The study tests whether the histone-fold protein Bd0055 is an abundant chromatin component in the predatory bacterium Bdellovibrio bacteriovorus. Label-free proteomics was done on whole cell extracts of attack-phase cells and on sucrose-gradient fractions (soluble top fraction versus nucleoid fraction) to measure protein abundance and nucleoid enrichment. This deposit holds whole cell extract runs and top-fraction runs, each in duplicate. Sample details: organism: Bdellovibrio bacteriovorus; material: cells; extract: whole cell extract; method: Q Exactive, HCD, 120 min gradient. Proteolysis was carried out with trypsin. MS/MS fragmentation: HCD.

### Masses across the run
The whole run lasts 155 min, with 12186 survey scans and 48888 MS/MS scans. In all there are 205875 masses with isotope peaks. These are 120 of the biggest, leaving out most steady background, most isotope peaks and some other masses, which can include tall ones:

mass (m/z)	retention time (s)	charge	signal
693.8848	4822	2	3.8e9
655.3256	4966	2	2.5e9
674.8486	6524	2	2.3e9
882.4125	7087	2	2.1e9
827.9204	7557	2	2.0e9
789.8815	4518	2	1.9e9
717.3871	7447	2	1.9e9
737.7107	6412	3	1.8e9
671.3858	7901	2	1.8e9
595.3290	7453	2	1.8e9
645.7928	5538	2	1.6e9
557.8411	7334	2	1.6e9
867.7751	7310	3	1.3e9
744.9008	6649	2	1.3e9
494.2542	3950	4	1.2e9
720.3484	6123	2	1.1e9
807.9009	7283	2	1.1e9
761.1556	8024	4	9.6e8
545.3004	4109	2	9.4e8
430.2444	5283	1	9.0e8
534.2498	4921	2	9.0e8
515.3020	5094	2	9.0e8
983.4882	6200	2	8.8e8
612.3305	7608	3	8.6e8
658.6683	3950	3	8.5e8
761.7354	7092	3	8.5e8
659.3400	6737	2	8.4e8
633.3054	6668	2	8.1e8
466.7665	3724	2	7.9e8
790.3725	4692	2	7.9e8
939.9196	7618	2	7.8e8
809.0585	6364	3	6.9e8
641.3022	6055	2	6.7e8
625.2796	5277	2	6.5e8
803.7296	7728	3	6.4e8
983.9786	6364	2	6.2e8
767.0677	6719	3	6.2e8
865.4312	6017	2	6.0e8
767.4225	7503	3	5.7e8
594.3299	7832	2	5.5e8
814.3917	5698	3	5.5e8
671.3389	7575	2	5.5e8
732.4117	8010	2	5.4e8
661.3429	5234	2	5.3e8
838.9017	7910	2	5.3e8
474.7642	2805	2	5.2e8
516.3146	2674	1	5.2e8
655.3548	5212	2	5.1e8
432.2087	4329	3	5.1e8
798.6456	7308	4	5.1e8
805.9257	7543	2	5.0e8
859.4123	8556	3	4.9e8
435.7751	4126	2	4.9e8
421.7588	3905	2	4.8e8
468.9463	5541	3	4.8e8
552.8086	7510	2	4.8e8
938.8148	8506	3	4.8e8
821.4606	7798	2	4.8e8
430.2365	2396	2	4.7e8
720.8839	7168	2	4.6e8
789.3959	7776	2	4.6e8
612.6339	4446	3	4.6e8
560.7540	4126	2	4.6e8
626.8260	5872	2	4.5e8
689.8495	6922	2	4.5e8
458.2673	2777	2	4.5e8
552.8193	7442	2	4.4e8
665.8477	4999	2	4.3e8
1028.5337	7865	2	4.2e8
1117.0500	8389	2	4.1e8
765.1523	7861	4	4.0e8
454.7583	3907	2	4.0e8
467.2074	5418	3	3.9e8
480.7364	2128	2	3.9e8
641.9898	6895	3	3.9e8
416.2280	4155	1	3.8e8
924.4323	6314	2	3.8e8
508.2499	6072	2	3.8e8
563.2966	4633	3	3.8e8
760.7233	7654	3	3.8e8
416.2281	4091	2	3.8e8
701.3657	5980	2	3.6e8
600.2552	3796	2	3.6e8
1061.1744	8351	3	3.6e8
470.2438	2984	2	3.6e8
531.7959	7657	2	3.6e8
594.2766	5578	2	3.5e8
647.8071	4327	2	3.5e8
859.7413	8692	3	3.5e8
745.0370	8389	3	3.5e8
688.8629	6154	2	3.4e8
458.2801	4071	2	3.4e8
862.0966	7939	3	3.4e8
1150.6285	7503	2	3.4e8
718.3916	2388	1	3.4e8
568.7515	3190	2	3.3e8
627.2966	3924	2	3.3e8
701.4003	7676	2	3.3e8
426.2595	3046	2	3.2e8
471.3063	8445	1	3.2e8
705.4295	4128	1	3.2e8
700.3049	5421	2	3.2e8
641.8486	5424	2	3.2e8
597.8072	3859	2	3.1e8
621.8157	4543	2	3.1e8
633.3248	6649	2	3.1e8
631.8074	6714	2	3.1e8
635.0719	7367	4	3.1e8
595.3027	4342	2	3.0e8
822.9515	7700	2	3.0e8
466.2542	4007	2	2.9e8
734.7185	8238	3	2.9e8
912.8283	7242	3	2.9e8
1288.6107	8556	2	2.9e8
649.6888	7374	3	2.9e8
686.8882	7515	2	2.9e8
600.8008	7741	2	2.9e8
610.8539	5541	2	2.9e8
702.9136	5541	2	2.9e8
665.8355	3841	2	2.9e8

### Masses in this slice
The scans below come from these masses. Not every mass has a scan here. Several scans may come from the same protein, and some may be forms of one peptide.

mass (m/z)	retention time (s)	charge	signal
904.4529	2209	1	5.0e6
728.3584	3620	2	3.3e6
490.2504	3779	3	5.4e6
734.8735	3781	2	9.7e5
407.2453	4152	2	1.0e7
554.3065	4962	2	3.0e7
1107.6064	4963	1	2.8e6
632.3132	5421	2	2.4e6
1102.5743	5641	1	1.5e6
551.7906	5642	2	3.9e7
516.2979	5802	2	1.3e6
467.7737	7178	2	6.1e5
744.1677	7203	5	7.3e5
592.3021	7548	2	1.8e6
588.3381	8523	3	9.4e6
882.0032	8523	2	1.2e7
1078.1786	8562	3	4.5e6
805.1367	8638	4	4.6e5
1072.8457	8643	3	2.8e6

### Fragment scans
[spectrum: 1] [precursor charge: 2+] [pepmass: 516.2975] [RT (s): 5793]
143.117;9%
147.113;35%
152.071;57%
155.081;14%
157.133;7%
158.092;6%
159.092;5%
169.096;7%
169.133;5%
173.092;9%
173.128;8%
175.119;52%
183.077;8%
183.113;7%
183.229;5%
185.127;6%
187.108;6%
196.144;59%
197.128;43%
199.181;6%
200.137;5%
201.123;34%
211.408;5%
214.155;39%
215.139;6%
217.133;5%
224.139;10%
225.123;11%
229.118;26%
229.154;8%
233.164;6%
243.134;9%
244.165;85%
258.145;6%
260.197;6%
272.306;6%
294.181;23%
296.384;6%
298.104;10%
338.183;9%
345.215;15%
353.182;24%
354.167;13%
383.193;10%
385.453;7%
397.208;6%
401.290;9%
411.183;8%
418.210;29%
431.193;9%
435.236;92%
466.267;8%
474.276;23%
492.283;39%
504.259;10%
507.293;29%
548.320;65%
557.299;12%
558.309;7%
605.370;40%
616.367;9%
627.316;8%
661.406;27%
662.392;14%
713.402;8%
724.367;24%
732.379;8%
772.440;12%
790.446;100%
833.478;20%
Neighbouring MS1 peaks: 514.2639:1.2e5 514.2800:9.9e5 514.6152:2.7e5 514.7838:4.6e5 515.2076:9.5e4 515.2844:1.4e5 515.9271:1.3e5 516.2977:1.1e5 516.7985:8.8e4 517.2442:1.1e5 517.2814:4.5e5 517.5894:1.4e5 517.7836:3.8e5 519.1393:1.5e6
Peptide: QIEILPYR - 0.99
Source protein: L-lysine 6-monooxygenase (Bd1573, Q6MMQ3)
Fragment assignments:
175.119,y1
338.183,y2
435.236,y3
548.320,y4
661.406,y5
790.446,y6
158.092,y1-17
418.210,y3-17
772.440,y6-18
224.139,b2-18
225.123,b2-17
353.182,b3-18
354.167,b3-17
466.267,b4-18
214.155,a2
507.293,precursor-18^2
Looks chimeric with: EADLIFTPK, 2+, precursor 517.28. Ions: y1 147.113, y2 244.165, y3 345.215, y4 492.283, y5 605.370, y7 833.478

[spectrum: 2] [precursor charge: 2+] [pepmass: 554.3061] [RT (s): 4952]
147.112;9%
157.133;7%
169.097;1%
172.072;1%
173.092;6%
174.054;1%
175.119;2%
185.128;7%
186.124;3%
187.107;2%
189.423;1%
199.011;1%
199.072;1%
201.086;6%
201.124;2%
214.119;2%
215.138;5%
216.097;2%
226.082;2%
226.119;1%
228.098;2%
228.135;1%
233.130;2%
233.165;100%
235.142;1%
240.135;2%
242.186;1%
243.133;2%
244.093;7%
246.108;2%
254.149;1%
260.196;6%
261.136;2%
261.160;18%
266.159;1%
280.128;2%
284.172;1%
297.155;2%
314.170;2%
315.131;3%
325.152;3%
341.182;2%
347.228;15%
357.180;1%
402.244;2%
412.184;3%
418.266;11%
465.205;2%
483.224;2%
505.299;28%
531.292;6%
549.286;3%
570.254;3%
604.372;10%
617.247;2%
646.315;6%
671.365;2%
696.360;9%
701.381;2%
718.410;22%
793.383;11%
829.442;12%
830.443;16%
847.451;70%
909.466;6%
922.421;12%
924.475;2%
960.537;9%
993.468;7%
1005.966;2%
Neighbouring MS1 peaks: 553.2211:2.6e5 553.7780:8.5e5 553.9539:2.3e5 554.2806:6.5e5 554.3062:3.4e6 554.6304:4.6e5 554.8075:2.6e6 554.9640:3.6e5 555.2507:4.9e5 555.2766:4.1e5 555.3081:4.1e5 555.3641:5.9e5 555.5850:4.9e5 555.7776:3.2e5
Peptide: FIENVSASLK - 0.99
Source protein: PilZ domain-containing protein (Bd0760, Q6MPT1)
Fragment assignments:
147.112,y1
260.196,y2
347.228,y3
418.266,y4
505.299,y5
604.372,y6
718.410,y7
847.451,y8
960.537,y9
261.160,b2
242.186,y2-18
701.381,y7-17
829.442,y8-18
233.165,a2
169.097,int. VS-18
186.124,int. NV-28
187.107,int. VS
201.124,int. SL
214.119,int. NV
215.138,int. IE-28
216.097,int. EN-28
226.082,int. EN-18
228.098,int. SAS-18
243.133,int. IE
244.093,int. EN
246.108,int. SAS
357.180,int. IEN
Looks chimeric with: LAEFDEINR, 2+, precursor 553.78. Ions: y1 175.119, b2 185.128, b3 314.170, y3 402.244, y4 531.292, y5 646.315, y6 793.383, y7 922.421, y8 993.468

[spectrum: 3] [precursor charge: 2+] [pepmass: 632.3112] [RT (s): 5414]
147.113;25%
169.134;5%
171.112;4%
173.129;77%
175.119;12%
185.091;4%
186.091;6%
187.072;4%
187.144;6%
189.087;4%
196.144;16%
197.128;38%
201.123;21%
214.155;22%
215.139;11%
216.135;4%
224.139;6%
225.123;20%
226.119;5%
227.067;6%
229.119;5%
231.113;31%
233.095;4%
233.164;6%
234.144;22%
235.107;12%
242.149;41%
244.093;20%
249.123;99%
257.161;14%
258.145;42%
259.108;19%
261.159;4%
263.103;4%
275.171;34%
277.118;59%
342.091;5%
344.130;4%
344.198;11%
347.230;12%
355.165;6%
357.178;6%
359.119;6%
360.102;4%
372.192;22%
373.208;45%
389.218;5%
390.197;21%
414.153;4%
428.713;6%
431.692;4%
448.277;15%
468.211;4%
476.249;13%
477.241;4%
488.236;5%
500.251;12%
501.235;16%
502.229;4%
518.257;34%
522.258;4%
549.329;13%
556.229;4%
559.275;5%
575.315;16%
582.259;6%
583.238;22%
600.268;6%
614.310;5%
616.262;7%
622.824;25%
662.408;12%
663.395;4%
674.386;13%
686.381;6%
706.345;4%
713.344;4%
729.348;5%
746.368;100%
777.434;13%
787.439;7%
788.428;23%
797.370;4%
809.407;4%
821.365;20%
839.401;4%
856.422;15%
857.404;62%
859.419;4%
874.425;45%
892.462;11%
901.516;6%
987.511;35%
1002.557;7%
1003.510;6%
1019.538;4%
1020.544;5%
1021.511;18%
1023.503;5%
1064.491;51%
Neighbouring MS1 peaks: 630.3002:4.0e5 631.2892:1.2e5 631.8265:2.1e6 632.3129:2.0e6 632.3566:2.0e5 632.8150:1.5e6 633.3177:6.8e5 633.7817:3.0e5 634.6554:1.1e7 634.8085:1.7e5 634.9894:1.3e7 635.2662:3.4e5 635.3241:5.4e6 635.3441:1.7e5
Peptide: EFLQLDQDQK - 0.90
Source protein: L-lysine 6-monooxygenase (Bd1573, Q6MMQ3)
Fragment assignments:
147.113,y1
275.171,y2
987.511,y8
277.118,b2
390.197,b3
518.257,b4
746.368,b6
874.425,b7
257.161,y2-18
258.145,y2-17
616.262,y5-17
428.713,y7-18^2
559.275,y9-17^2
259.108,b2-18
372.192,b3-18
500.251,b4-18
501.235,b4-17
614.310,b5-17
729.348,b6-17
856.422,b7-18
857.404,b7-17
249.123,a2
201.123,int. LD-28
214.155,int. LQ-28
229.119,int. LD
233.164,int. FL-28
242.149,int. LQ
244.093,int. DQ
261.159,int. FL
357.178,int. QLD
359.119,int. DQD
389.218,int. FLQ
Looks chimeric with: EMTLNVVTAER, 2+, precursor 631.82. Ions: y1 175.119, y5 575.315, y6 674.386, y7 788.428, y9 1002.557

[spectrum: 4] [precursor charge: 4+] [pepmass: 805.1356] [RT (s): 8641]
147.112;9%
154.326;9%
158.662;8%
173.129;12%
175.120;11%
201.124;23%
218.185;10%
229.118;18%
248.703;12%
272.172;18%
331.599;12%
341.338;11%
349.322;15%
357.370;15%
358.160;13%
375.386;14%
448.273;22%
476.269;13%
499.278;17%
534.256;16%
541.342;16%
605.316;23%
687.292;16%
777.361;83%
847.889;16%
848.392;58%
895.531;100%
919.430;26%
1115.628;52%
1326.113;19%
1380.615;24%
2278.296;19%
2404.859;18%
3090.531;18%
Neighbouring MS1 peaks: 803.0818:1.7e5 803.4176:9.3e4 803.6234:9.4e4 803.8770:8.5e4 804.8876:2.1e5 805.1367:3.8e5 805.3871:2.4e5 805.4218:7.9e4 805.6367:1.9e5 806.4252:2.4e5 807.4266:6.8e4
Peptide: AALYDISENGLAFDLELAEGGFAAGDEVAMR isolated at M+2 - 0.55; AALYDISEN(deam)GLAFDLELAEGGFAAGDEVAMR isolated at M+1 - 0.30
Source protein: PilZ domain-containing protein (Bd0760, Q6MPT1)
Fragment assignments for the first candidate:
175.120,y1
476.269,y4
605.316,y5
777.361,y7
848.392,y8
919.430,y9
1380.615,y14
534.256,b5
358.160,int. DLE

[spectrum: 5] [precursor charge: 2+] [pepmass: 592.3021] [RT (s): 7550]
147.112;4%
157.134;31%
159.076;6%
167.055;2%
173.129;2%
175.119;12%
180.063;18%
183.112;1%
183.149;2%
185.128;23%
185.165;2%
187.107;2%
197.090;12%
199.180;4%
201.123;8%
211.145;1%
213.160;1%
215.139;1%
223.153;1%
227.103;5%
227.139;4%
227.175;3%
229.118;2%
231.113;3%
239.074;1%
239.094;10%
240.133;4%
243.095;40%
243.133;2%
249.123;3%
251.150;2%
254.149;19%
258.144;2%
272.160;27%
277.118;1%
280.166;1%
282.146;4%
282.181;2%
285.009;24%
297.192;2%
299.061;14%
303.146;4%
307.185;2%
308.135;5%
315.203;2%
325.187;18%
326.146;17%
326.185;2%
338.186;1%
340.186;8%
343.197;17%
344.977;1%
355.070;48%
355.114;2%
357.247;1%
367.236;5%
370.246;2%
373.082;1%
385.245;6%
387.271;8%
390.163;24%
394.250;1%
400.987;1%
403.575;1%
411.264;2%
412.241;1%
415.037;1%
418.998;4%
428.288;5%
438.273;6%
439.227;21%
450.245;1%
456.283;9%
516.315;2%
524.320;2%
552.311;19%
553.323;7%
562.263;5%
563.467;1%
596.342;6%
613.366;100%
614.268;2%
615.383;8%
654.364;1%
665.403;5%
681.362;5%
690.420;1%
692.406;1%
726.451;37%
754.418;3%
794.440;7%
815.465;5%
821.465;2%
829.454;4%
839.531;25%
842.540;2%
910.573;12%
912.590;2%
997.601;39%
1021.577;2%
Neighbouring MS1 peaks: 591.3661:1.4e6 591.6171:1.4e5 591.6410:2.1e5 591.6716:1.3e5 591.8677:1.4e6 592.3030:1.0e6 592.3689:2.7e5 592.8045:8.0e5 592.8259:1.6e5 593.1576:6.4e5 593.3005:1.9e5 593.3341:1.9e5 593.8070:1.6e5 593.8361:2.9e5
Peptide: PEYLETLYR - 0.60
Source protein: L-lysine 6-monooxygenase (Bd1573, Q6MMQ3), if the peptide is right
Fragment assignments:
175.119,y1
338.186,y2
552.311,y4
681.362,y5
794.440,y6
227.103,b2
390.163,b3

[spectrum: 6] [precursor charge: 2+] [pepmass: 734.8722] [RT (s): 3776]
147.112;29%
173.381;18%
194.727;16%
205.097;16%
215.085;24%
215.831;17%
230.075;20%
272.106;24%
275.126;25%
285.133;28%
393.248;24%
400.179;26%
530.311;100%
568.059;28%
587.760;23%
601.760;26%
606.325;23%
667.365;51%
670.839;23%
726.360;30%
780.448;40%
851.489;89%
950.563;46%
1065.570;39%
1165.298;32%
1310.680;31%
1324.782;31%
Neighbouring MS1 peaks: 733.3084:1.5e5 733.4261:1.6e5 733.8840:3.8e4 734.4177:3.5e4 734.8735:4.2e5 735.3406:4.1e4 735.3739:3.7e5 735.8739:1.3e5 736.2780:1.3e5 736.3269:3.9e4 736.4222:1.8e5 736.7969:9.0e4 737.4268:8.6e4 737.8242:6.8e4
Peptide: GTMNDVALHHFVK - 0.99
Source protein: PilZ domain-containing protein (Bd0760, Q6MPT1)
Fragment assignments:
147.112,y1
393.248,y3
530.311,y4
667.365,y5
780.448,y6
851.489,y7
950.563,y8
1065.570,y9
1310.680,y11
272.106,b3-18
726.360,precursor-17^2
230.075,int. ND
275.126,int. HH
285.133,int. HF
400.179,int. NDVA

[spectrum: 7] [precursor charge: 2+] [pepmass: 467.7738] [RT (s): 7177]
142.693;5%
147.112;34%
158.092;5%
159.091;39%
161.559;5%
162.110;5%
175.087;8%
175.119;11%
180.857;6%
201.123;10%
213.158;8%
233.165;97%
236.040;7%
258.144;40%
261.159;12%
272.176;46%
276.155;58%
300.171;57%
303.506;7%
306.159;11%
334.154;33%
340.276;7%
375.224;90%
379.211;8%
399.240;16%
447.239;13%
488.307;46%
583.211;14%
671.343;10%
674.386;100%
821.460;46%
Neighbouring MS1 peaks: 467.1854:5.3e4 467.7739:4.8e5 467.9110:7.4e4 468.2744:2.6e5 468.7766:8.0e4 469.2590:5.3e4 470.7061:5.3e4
Peptide: LFWIVEK - 0.99
Source protein: ABC transporter, permease protein (Bd3411, Q6MHX3)
Fragment assignments:
147.112,y1
276.155,y2
375.224,y3
488.307,y4
674.386,y5
821.460,y6
261.159,b2
447.239,b3
258.144,y2-18
233.165,a2
213.158,int. IV
272.176,int. WI-28
300.171,int. WI
306.159,int. FW-28
334.154,int. FW
399.240,int. WIV
159.091,W immonium

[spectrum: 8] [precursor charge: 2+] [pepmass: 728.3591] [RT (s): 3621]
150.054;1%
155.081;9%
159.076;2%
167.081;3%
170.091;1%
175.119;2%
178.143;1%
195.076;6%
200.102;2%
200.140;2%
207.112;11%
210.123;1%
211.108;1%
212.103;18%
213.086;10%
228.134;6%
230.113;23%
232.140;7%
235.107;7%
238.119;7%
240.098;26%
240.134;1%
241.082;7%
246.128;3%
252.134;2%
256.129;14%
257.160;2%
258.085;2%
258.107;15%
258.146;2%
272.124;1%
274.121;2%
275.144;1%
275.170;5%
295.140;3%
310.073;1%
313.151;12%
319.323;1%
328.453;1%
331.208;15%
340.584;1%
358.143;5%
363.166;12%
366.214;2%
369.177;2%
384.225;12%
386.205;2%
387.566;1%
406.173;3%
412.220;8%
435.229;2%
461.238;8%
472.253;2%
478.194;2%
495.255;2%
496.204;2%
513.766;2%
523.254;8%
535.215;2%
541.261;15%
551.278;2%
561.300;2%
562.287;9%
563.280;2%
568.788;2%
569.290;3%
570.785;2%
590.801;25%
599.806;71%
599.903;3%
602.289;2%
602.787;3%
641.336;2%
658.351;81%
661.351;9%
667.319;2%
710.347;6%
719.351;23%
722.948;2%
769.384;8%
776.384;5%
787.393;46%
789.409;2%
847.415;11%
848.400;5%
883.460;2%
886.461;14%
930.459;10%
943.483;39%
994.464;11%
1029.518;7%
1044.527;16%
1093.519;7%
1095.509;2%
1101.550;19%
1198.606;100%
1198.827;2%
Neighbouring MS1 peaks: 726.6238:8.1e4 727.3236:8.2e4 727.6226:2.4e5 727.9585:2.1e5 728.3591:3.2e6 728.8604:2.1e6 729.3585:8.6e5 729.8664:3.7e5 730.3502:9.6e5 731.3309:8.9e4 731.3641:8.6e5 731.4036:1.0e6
Peptide: QEPGTGVEPTEVGR - 0.99
Source protein: Adhesin domain-containing protein (Bd3310, Q6MI60)
Fragment assignments:
175.119,y1
232.140,y2
331.208,y3
561.300,y5
658.351,y6
787.393,y7
886.461,y8
943.483,y9
1044.527,y10
1101.550,y11
551.278,y11^2
1198.606,y12
599.806,y12^2
258.107,b2
769.384,y7-18
513.766,y10-18^2
590.801,y12-18^2
240.098,b2-18
241.082,b2-17
496.204,b5-17
230.113,a2
719.351,precursor-18^2
155.081,int. PG
159.076,int. GT
238.119,int. PGT-18
240.134,int. TGV-18
256.129,int. PGT
258.146,int. TGV
313.151,int. PGTG
412.220,int. PGTGV
541.261,int. PGTGVE
Looks chimeric with: YAQVM(ox)ADVTGEQK, 2+, precursor 728.34. Ions: b2 235.107, y2 275.170, b3 363.166, y4 461.238, y6 661.351, y8 847.415, y10 1093.519

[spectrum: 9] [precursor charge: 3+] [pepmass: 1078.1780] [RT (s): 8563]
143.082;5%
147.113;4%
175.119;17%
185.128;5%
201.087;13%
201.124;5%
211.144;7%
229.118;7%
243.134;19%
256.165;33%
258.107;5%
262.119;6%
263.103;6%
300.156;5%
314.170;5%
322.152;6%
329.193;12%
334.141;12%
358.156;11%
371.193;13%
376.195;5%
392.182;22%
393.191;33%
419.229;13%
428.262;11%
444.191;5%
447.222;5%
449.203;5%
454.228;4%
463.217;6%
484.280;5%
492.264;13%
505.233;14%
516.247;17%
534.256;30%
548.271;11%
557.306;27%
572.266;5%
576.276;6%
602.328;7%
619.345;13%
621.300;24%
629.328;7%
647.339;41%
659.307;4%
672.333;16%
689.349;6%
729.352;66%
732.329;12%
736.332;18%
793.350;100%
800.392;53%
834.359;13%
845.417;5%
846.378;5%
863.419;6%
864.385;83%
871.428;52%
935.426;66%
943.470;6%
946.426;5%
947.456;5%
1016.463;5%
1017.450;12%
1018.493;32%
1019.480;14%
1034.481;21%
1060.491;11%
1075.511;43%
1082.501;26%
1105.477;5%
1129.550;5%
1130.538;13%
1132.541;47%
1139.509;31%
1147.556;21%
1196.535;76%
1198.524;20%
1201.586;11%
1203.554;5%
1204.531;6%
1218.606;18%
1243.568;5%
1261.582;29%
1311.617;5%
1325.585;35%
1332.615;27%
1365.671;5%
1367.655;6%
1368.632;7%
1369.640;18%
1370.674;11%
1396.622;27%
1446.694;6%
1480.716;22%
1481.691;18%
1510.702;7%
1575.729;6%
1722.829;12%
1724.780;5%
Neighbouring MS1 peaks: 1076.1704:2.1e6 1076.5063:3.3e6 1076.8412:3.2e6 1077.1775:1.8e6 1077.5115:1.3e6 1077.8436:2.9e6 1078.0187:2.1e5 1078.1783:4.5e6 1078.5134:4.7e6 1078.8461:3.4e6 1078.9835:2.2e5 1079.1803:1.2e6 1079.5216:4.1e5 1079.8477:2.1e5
Peptide: AALYDISENGLAFDLELAEGGFAAGDEVAM(ox)R isolated at M+1 - 0.99
Source protein: PilZ domain-containing protein (Bd0760, Q6MPT1)
Fragment assignments:
175.119,y1
322.152,y2
393.191,y3
492.264,y4
621.300,y5
736.332,y6
793.350,y7
864.385,y8
935.426,y9
1082.501,y10
1139.509,y11
1196.535,y12
1325.585,y13
1396.622,y14
143.082,b2
256.165,b3
419.229,b4
534.256,b5
647.339,b6
863.419,b8
1034.481,b10
1147.556,b11
1218.606,b12
1365.671,b13
1480.716,b14
1722.829,b16
329.193,y3-64
428.262,y4-64
557.306,y5-64
672.333,y6-64
729.352,y7-64
800.392,y8-64
846.378,y8-18
871.428,y9-64
1018.493,y10-64
1075.511,y11-64
1132.541,y12-64
1261.582,y13-64
1332.615,y14-64
516.247,b5-18
629.328,b6-18
845.417,b8-18
1016.463,b10-18
1017.450,b10-17
1129.550,b11-18
1130.538,b11-17
1201.586,b12-17
619.345,a6
185.128,int. AL
201.087,int. AE
201.124,int. IS
229.118,int. DI
243.134,int. LE
258.107,int. AEG
262.119,int. GGF
263.103,int. FD
300.156,int. EVA
314.170,int. ELA
334.141,int. AFD
371.193,int. LAEG
392.182,int. LYD
447.222,int. LAFD
463.217,int. ALYD
505.233,int. FDLE

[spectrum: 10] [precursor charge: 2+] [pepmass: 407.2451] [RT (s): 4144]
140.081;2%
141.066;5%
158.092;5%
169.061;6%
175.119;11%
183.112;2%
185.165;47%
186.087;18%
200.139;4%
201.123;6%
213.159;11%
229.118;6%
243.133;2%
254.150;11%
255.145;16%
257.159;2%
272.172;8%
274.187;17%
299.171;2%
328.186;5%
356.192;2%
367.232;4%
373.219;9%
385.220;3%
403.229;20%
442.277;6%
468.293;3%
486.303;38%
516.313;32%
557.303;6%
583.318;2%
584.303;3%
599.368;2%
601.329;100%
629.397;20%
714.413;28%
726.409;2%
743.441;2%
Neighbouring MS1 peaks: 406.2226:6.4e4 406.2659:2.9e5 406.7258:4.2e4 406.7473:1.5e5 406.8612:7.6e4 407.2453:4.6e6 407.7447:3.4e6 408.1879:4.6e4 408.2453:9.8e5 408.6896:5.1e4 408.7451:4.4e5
Peptide: VLDITPR - 0.99
Source protein: PilZ domain-containing protein (Bd0760, Q6MPT1)
Fragment assignments:
175.119,y1
272.172,y2
373.219,y3
486.303,y4
601.329,y5
714.413,y6
213.159,b2
328.186,b3
158.092,y1-17
255.145,y2-17
356.192,y3-17
468.293,y4-18
583.318,y5-18
584.303,y5-17
185.165,a2
201.123,int. LD-28
229.118,int. LD
Looks chimeric with: ANILEVR, 2+, precursor 407.74. Ions: b2 186.087, y2 274.187, b3 299.171, y3 403.229, y4 516.313, y5 629.397, y6 743.441

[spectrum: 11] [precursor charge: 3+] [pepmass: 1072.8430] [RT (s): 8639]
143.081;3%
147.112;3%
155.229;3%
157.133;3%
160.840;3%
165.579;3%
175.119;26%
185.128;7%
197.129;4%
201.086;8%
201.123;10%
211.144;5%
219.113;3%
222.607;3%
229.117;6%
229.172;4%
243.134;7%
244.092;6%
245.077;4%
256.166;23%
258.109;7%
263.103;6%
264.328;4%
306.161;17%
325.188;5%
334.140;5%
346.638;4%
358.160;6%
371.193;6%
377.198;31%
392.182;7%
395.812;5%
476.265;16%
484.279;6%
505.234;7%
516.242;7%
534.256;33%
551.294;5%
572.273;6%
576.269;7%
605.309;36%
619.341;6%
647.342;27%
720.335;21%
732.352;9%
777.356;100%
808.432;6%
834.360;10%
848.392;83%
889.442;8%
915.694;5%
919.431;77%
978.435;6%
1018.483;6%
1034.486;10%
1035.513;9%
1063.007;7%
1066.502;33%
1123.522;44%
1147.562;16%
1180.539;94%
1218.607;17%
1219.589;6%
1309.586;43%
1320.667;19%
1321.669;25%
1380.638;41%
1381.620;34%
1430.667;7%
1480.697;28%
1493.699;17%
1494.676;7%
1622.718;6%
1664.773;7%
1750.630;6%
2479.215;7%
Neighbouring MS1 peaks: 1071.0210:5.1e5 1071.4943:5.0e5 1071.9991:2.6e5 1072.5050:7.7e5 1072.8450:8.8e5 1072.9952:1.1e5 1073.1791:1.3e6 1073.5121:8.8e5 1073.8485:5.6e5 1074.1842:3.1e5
Peptide: AALYDISENGLAFDLELAEGGFAAGDEVAMR isolated at M+1 - 0.98
Source protein: PilZ domain-containing protein (Bd0760, Q6MPT1)
Fragment assignments:
175.119,y1
306.161,y2
377.198,y3
476.265,y4
605.309,y5
720.335,y6
777.356,y7
848.392,y8
919.431,y9
1066.502,y10
1123.522,y11
1180.539,y12
1309.586,y13
1493.699,y15
143.081,b2
256.166,b3
534.256,b5
647.342,b6
1034.486,b10
1147.562,b11
1218.607,b12
1480.697,b14
516.242,b5-18
157.133,int. AL-28
185.128,int. AL
201.086,int. AE
201.123,int. IS
219.113,int. AF
229.117,int. DI
243.134,int. LE
244.092,int. EN
245.077,int. DE
258.109,int. AEG
263.103,int. FD
334.140,int. AFD
358.160,int. DLE
371.193,int. LAEG
392.182,int. LYD

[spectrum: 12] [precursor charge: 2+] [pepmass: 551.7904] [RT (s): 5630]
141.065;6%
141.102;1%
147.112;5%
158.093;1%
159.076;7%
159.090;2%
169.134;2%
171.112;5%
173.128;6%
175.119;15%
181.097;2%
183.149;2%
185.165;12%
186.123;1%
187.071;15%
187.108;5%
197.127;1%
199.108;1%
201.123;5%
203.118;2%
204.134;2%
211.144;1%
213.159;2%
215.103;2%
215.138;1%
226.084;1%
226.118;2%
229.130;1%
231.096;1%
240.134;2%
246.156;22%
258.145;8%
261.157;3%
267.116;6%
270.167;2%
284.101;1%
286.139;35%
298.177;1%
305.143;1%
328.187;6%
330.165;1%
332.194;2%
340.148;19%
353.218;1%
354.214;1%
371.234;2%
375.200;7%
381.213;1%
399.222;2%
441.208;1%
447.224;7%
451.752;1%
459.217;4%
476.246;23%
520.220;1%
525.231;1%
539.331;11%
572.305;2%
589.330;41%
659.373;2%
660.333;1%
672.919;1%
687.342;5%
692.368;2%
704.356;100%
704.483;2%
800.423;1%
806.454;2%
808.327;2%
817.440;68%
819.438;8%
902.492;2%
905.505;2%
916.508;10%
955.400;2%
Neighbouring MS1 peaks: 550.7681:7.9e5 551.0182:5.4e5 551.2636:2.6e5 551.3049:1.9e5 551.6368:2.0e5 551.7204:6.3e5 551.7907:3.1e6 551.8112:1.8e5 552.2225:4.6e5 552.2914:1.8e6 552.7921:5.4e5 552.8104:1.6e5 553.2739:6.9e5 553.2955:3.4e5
Peptide: ADVLDITEAR - 0.99
Source protein: PilZ domain-containing protein (Bd0760, Q6MPT1)
Fragment assignments:
175.119,y1
246.156,y2
375.200,y3
476.246,y4
589.330,y5
704.356,y6
817.440,y7
916.508,y8
187.071,b2
286.139,b3
399.222,b4
158.093,y1-17
229.130,y2-17
459.217,y4-17
572.305,y5-17
381.213,b4-18
159.076,a2
258.145,a3
185.165,int. VL-28
187.108,int. DV-28
197.127,int. IT-18
213.159,int. VL
215.103,int. DV
215.138,int. IT
231.096,int. TE
328.187,int. DVL
330.165,int. DIT

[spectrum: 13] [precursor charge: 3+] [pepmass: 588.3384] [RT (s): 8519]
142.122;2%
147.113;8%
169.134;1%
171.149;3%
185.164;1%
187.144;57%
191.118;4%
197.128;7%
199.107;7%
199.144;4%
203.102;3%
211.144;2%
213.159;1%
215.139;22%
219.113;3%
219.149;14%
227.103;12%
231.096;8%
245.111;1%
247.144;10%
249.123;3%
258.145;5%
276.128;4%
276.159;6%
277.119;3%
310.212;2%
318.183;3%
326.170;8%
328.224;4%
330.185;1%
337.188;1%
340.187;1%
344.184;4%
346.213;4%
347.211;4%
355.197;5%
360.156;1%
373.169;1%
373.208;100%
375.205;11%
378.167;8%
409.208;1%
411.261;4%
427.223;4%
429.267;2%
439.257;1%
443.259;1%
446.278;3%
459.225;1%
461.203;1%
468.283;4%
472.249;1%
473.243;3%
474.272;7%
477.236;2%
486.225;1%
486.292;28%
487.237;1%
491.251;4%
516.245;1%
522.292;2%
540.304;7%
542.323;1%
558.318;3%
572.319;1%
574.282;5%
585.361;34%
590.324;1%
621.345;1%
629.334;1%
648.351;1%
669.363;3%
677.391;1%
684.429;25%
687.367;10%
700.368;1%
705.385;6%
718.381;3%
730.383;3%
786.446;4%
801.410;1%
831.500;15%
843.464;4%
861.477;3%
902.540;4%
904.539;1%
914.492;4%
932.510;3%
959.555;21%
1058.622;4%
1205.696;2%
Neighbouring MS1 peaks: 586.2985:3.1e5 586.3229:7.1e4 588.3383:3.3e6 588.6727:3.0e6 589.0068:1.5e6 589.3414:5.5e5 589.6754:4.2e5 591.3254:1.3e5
Peptide: TILTEFVGAFVVLPEK - 0.99
Source protein: PilZ domain-containing protein (Bd0760, Q6MPT1)
Fragment assignments:
147.113,y1
276.159,y2
373.208,y3
486.292,y4
585.361,y5
684.429,y6
831.500,y7
902.540,y8
959.555,y9
1058.622,y10
1205.696,y11
215.139,b2
328.224,b3
429.267,b4
558.318,b5
705.385,b6
861.477,b8
932.510,b9
258.145,y2-18
355.197,y3-18
468.283,y4-18
443.259,y8-17^2
197.128,b2-18
310.212,b3-18
411.261,b4-18
540.304,b5-18
687.367,b6-18
786.446,b7-18
843.464,b8-18
914.492,b9-18
187.144,a2
677.391,a6
171.149,int. VV-28
185.164,int. VL-28
191.118,int. AF-28
199.107,int. PE-28
199.144,int. VV
203.102,int. TE-28
211.144,int. LP
213.159,int. VL
219.113,int. AF
219.149,int. FV-28
227.103,int. PE
231.096,int. TE
247.144,int. FV
249.123,int. EF-28
277.119,int. EF
318.183,int. AFV
326.170,int. LTE-18
340.187,int. LPE
344.184,int. LTE
346.213,int. FVV
360.156,int. TEF-18
375.205,int. FVGA
378.167,int. TEF
439.257,int. VLPE
477.236,int. TEFV
491.251,int. LTEF

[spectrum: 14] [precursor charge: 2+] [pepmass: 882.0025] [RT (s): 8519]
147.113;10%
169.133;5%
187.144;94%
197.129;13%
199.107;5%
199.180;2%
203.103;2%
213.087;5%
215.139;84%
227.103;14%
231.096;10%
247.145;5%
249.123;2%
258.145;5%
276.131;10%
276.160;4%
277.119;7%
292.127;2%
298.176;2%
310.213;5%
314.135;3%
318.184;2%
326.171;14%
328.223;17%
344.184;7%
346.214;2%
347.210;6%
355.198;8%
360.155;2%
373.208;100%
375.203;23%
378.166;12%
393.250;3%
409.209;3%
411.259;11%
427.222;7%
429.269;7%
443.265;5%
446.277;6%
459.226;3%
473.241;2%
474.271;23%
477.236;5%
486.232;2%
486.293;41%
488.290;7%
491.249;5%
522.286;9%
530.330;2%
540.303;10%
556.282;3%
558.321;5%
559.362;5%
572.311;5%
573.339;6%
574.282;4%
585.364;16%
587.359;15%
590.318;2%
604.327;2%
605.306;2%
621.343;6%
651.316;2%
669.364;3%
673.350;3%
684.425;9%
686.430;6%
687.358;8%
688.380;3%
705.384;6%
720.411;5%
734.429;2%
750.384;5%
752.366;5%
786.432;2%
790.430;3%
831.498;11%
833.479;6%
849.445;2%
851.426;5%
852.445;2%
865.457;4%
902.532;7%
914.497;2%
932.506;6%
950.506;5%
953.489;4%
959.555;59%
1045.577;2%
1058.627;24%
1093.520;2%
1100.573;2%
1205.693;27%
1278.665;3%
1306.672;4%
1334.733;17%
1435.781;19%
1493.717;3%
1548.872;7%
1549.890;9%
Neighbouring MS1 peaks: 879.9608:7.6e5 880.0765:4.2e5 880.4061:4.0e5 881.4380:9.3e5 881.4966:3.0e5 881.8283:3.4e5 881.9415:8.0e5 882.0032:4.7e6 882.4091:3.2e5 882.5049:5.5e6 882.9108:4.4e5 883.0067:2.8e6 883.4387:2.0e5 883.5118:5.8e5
The same neutral mass as scan 13, at another charge and at about the same time. Recurring here: scan 13's y4, y5, y6, y7, y8, y9, y10 and y11.
Peptide: TILTEFVGAFVVLPEK - 0.99
Source protein: PilZ domain-containing protein (Bd0760, Q6MPT1)
Fragment assignments:
147.113,y1
276.160,y2
373.208,y3
486.293,y4
585.364,y5
684.425,y6
831.498,y7
902.532,y8
959.555,y9
1058.627,y10
1205.693,y11
1334.733,y12
1435.781,y13
1548.872,y14
215.139,b2
328.223,b3
429.269,b4
558.321,b5
705.384,b6
932.506,b9
258.145,y2-18
355.198,y3-18
197.129,b2-18
310.213,b3-18
411.259,b4-18
540.303,b5-18
786.432,b7-18
914.497,b9-18
187.144,a2
199.107,int. PE-28
203.103,int. TE-28
213.087,int. TE-18
227.103,int. PE
231.096,int. TE
247.145,int. FV
249.123,int. EF-28
277.119,int. EF
318.184,int. AFV
326.171,int. LTE-18
344.184,int. LTE
346.214,int. FVV
360.155,int. TEF-18
375.203,int. FVGA
378.166,int. TEF
477.236,int. TEFV
491.249,int. LTEF

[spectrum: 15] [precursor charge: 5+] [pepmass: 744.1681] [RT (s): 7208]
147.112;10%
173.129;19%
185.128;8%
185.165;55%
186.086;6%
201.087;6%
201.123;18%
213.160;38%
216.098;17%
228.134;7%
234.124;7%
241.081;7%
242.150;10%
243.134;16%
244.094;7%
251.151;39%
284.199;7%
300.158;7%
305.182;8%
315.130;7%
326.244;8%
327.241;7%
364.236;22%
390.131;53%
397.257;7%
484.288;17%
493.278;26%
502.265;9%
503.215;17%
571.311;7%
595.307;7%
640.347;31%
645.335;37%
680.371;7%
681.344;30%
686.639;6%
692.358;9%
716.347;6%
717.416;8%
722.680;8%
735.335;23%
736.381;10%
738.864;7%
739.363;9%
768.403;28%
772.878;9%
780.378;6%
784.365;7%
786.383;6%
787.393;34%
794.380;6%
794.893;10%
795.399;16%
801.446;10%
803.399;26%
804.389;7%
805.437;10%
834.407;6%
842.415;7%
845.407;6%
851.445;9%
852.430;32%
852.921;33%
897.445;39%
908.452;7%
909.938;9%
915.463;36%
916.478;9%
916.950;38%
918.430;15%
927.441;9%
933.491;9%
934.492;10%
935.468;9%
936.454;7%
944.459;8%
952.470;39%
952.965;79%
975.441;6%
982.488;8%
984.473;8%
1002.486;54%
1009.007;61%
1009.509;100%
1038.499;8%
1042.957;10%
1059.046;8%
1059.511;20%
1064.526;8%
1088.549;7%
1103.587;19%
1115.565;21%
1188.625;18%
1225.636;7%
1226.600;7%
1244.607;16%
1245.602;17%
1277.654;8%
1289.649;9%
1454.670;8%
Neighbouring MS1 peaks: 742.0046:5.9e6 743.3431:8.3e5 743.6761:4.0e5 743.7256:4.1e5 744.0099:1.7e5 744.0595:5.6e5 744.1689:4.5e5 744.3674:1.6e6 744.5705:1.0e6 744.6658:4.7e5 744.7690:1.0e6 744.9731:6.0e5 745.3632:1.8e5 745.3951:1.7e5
Peptide: LHLEFQEPLASHWIQMNVNGQELSQSTDSHLK - 0.99
Source protein: Adhesin domain-containing protein (Bd3310, Q6MI60)
Fragment assignments:
147.112,y1
397.257,y3
484.288,y4
300.158,y5^2
234.124,y6^3
787.393,y7
915.463,y8
1002.486,y9
1115.565,y10
1244.607,y11
944.459,y17^2
1226.600,y21^2
908.452,y24^3
251.151,b2
364.236,b3
493.278,b4
640.347,b5
768.403,b6
897.445,b7
794.893,b13^2
851.445,b14^2
984.473,y9-18
786.383,b13-17^2
315.130,int. GQE
795.399,b13^2 iso1
1245.602,y11 iso1

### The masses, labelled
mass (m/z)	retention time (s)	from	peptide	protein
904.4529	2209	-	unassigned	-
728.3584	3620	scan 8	QEPGTGVEPTEVGR	Adhesin domain-containing protein (Q6MI60)
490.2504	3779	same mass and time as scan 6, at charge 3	GTMNDVALHHFVK	PilZ domain-containing protein (Q6MPT1)
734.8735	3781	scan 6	GTMNDVALHHFVK	PilZ domain-containing protein (Q6MPT1)
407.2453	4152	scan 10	VLDITPR	PilZ domain-containing protein (Q6MPT1)
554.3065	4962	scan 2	FIENVSASLK	PilZ domain-containing protein (Q6MPT1)
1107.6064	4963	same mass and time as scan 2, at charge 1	FIENVSASLK	PilZ domain-containing protein (Q6MPT1)
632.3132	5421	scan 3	EFLQLDQDQK	L-lysine 6-monooxygenase (Q6MMQ3)
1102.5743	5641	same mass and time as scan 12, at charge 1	ADVLDITEAR	PilZ domain-containing protein (Q6MPT1)
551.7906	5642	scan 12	ADVLDITEAR	PilZ domain-containing protein (Q6MPT1)
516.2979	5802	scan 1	QIEILPYR	L-lysine 6-monooxygenase (Q6MMQ3)
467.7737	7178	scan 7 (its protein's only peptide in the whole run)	LFWIVEK	ABC transporter, permease protein (Q6MHX3) (rests on one peptide)
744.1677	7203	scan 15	LHLEFQEPLASHWIQMNVNGQELSQSTDSHLK	Adhesin domain-containing protein (Q6MI60)
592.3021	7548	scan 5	PEYLETLYR (uncertain)	L-lysine 6-monooxygenase (Q6MMQ3), if the peptide is right
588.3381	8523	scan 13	TILTEFVGAFVVLPEK	PilZ domain-containing protein (Q6MPT1)
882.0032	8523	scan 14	TILTEFVGAFVVLPEK	PilZ domain-containing protein (Q6MPT1)
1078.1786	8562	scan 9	AALYDISENGLAFDLELAEGGFAAGDEVAM(ox)R isolated at M+1	PilZ domain-containing protein (Q6MPT1)
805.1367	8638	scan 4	AALYDISENGLAFDLELAEGGFAAGDEVAMR isolated at M+2 (uncertain)	PilZ domain-containing protein (Q6MPT1)
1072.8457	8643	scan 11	AALYDISENGLAFDLELAEGGFAAGDEVAMR isolated at M+1	PilZ domain-containing protein (Q6MPT1)

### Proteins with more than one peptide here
- Scans 1 and 3: 2 peptides of L-lysine 6-monooxygenase (Bd1573, Q6MMQ3). These scans cover residues 242-251 and 289-296 of its 425 residues. Scan 5 may belong here too.
- Scans 2, 4, 6, 9, 10, 11, 12, 13 and 14: 6 peptides of PilZ domain-containing protein (Bd0760, Q6MPT1). These scans cover residues 4-10, 26-35, 49-64, 69-99 and 135-157 of its 169 residues.
- Scans 8 and 15: 2 peptides of Adhesin domain-containing protein (Bd3310, Q6MI60). These scans cover residues 110-141 and 190-203 of its 220 residues.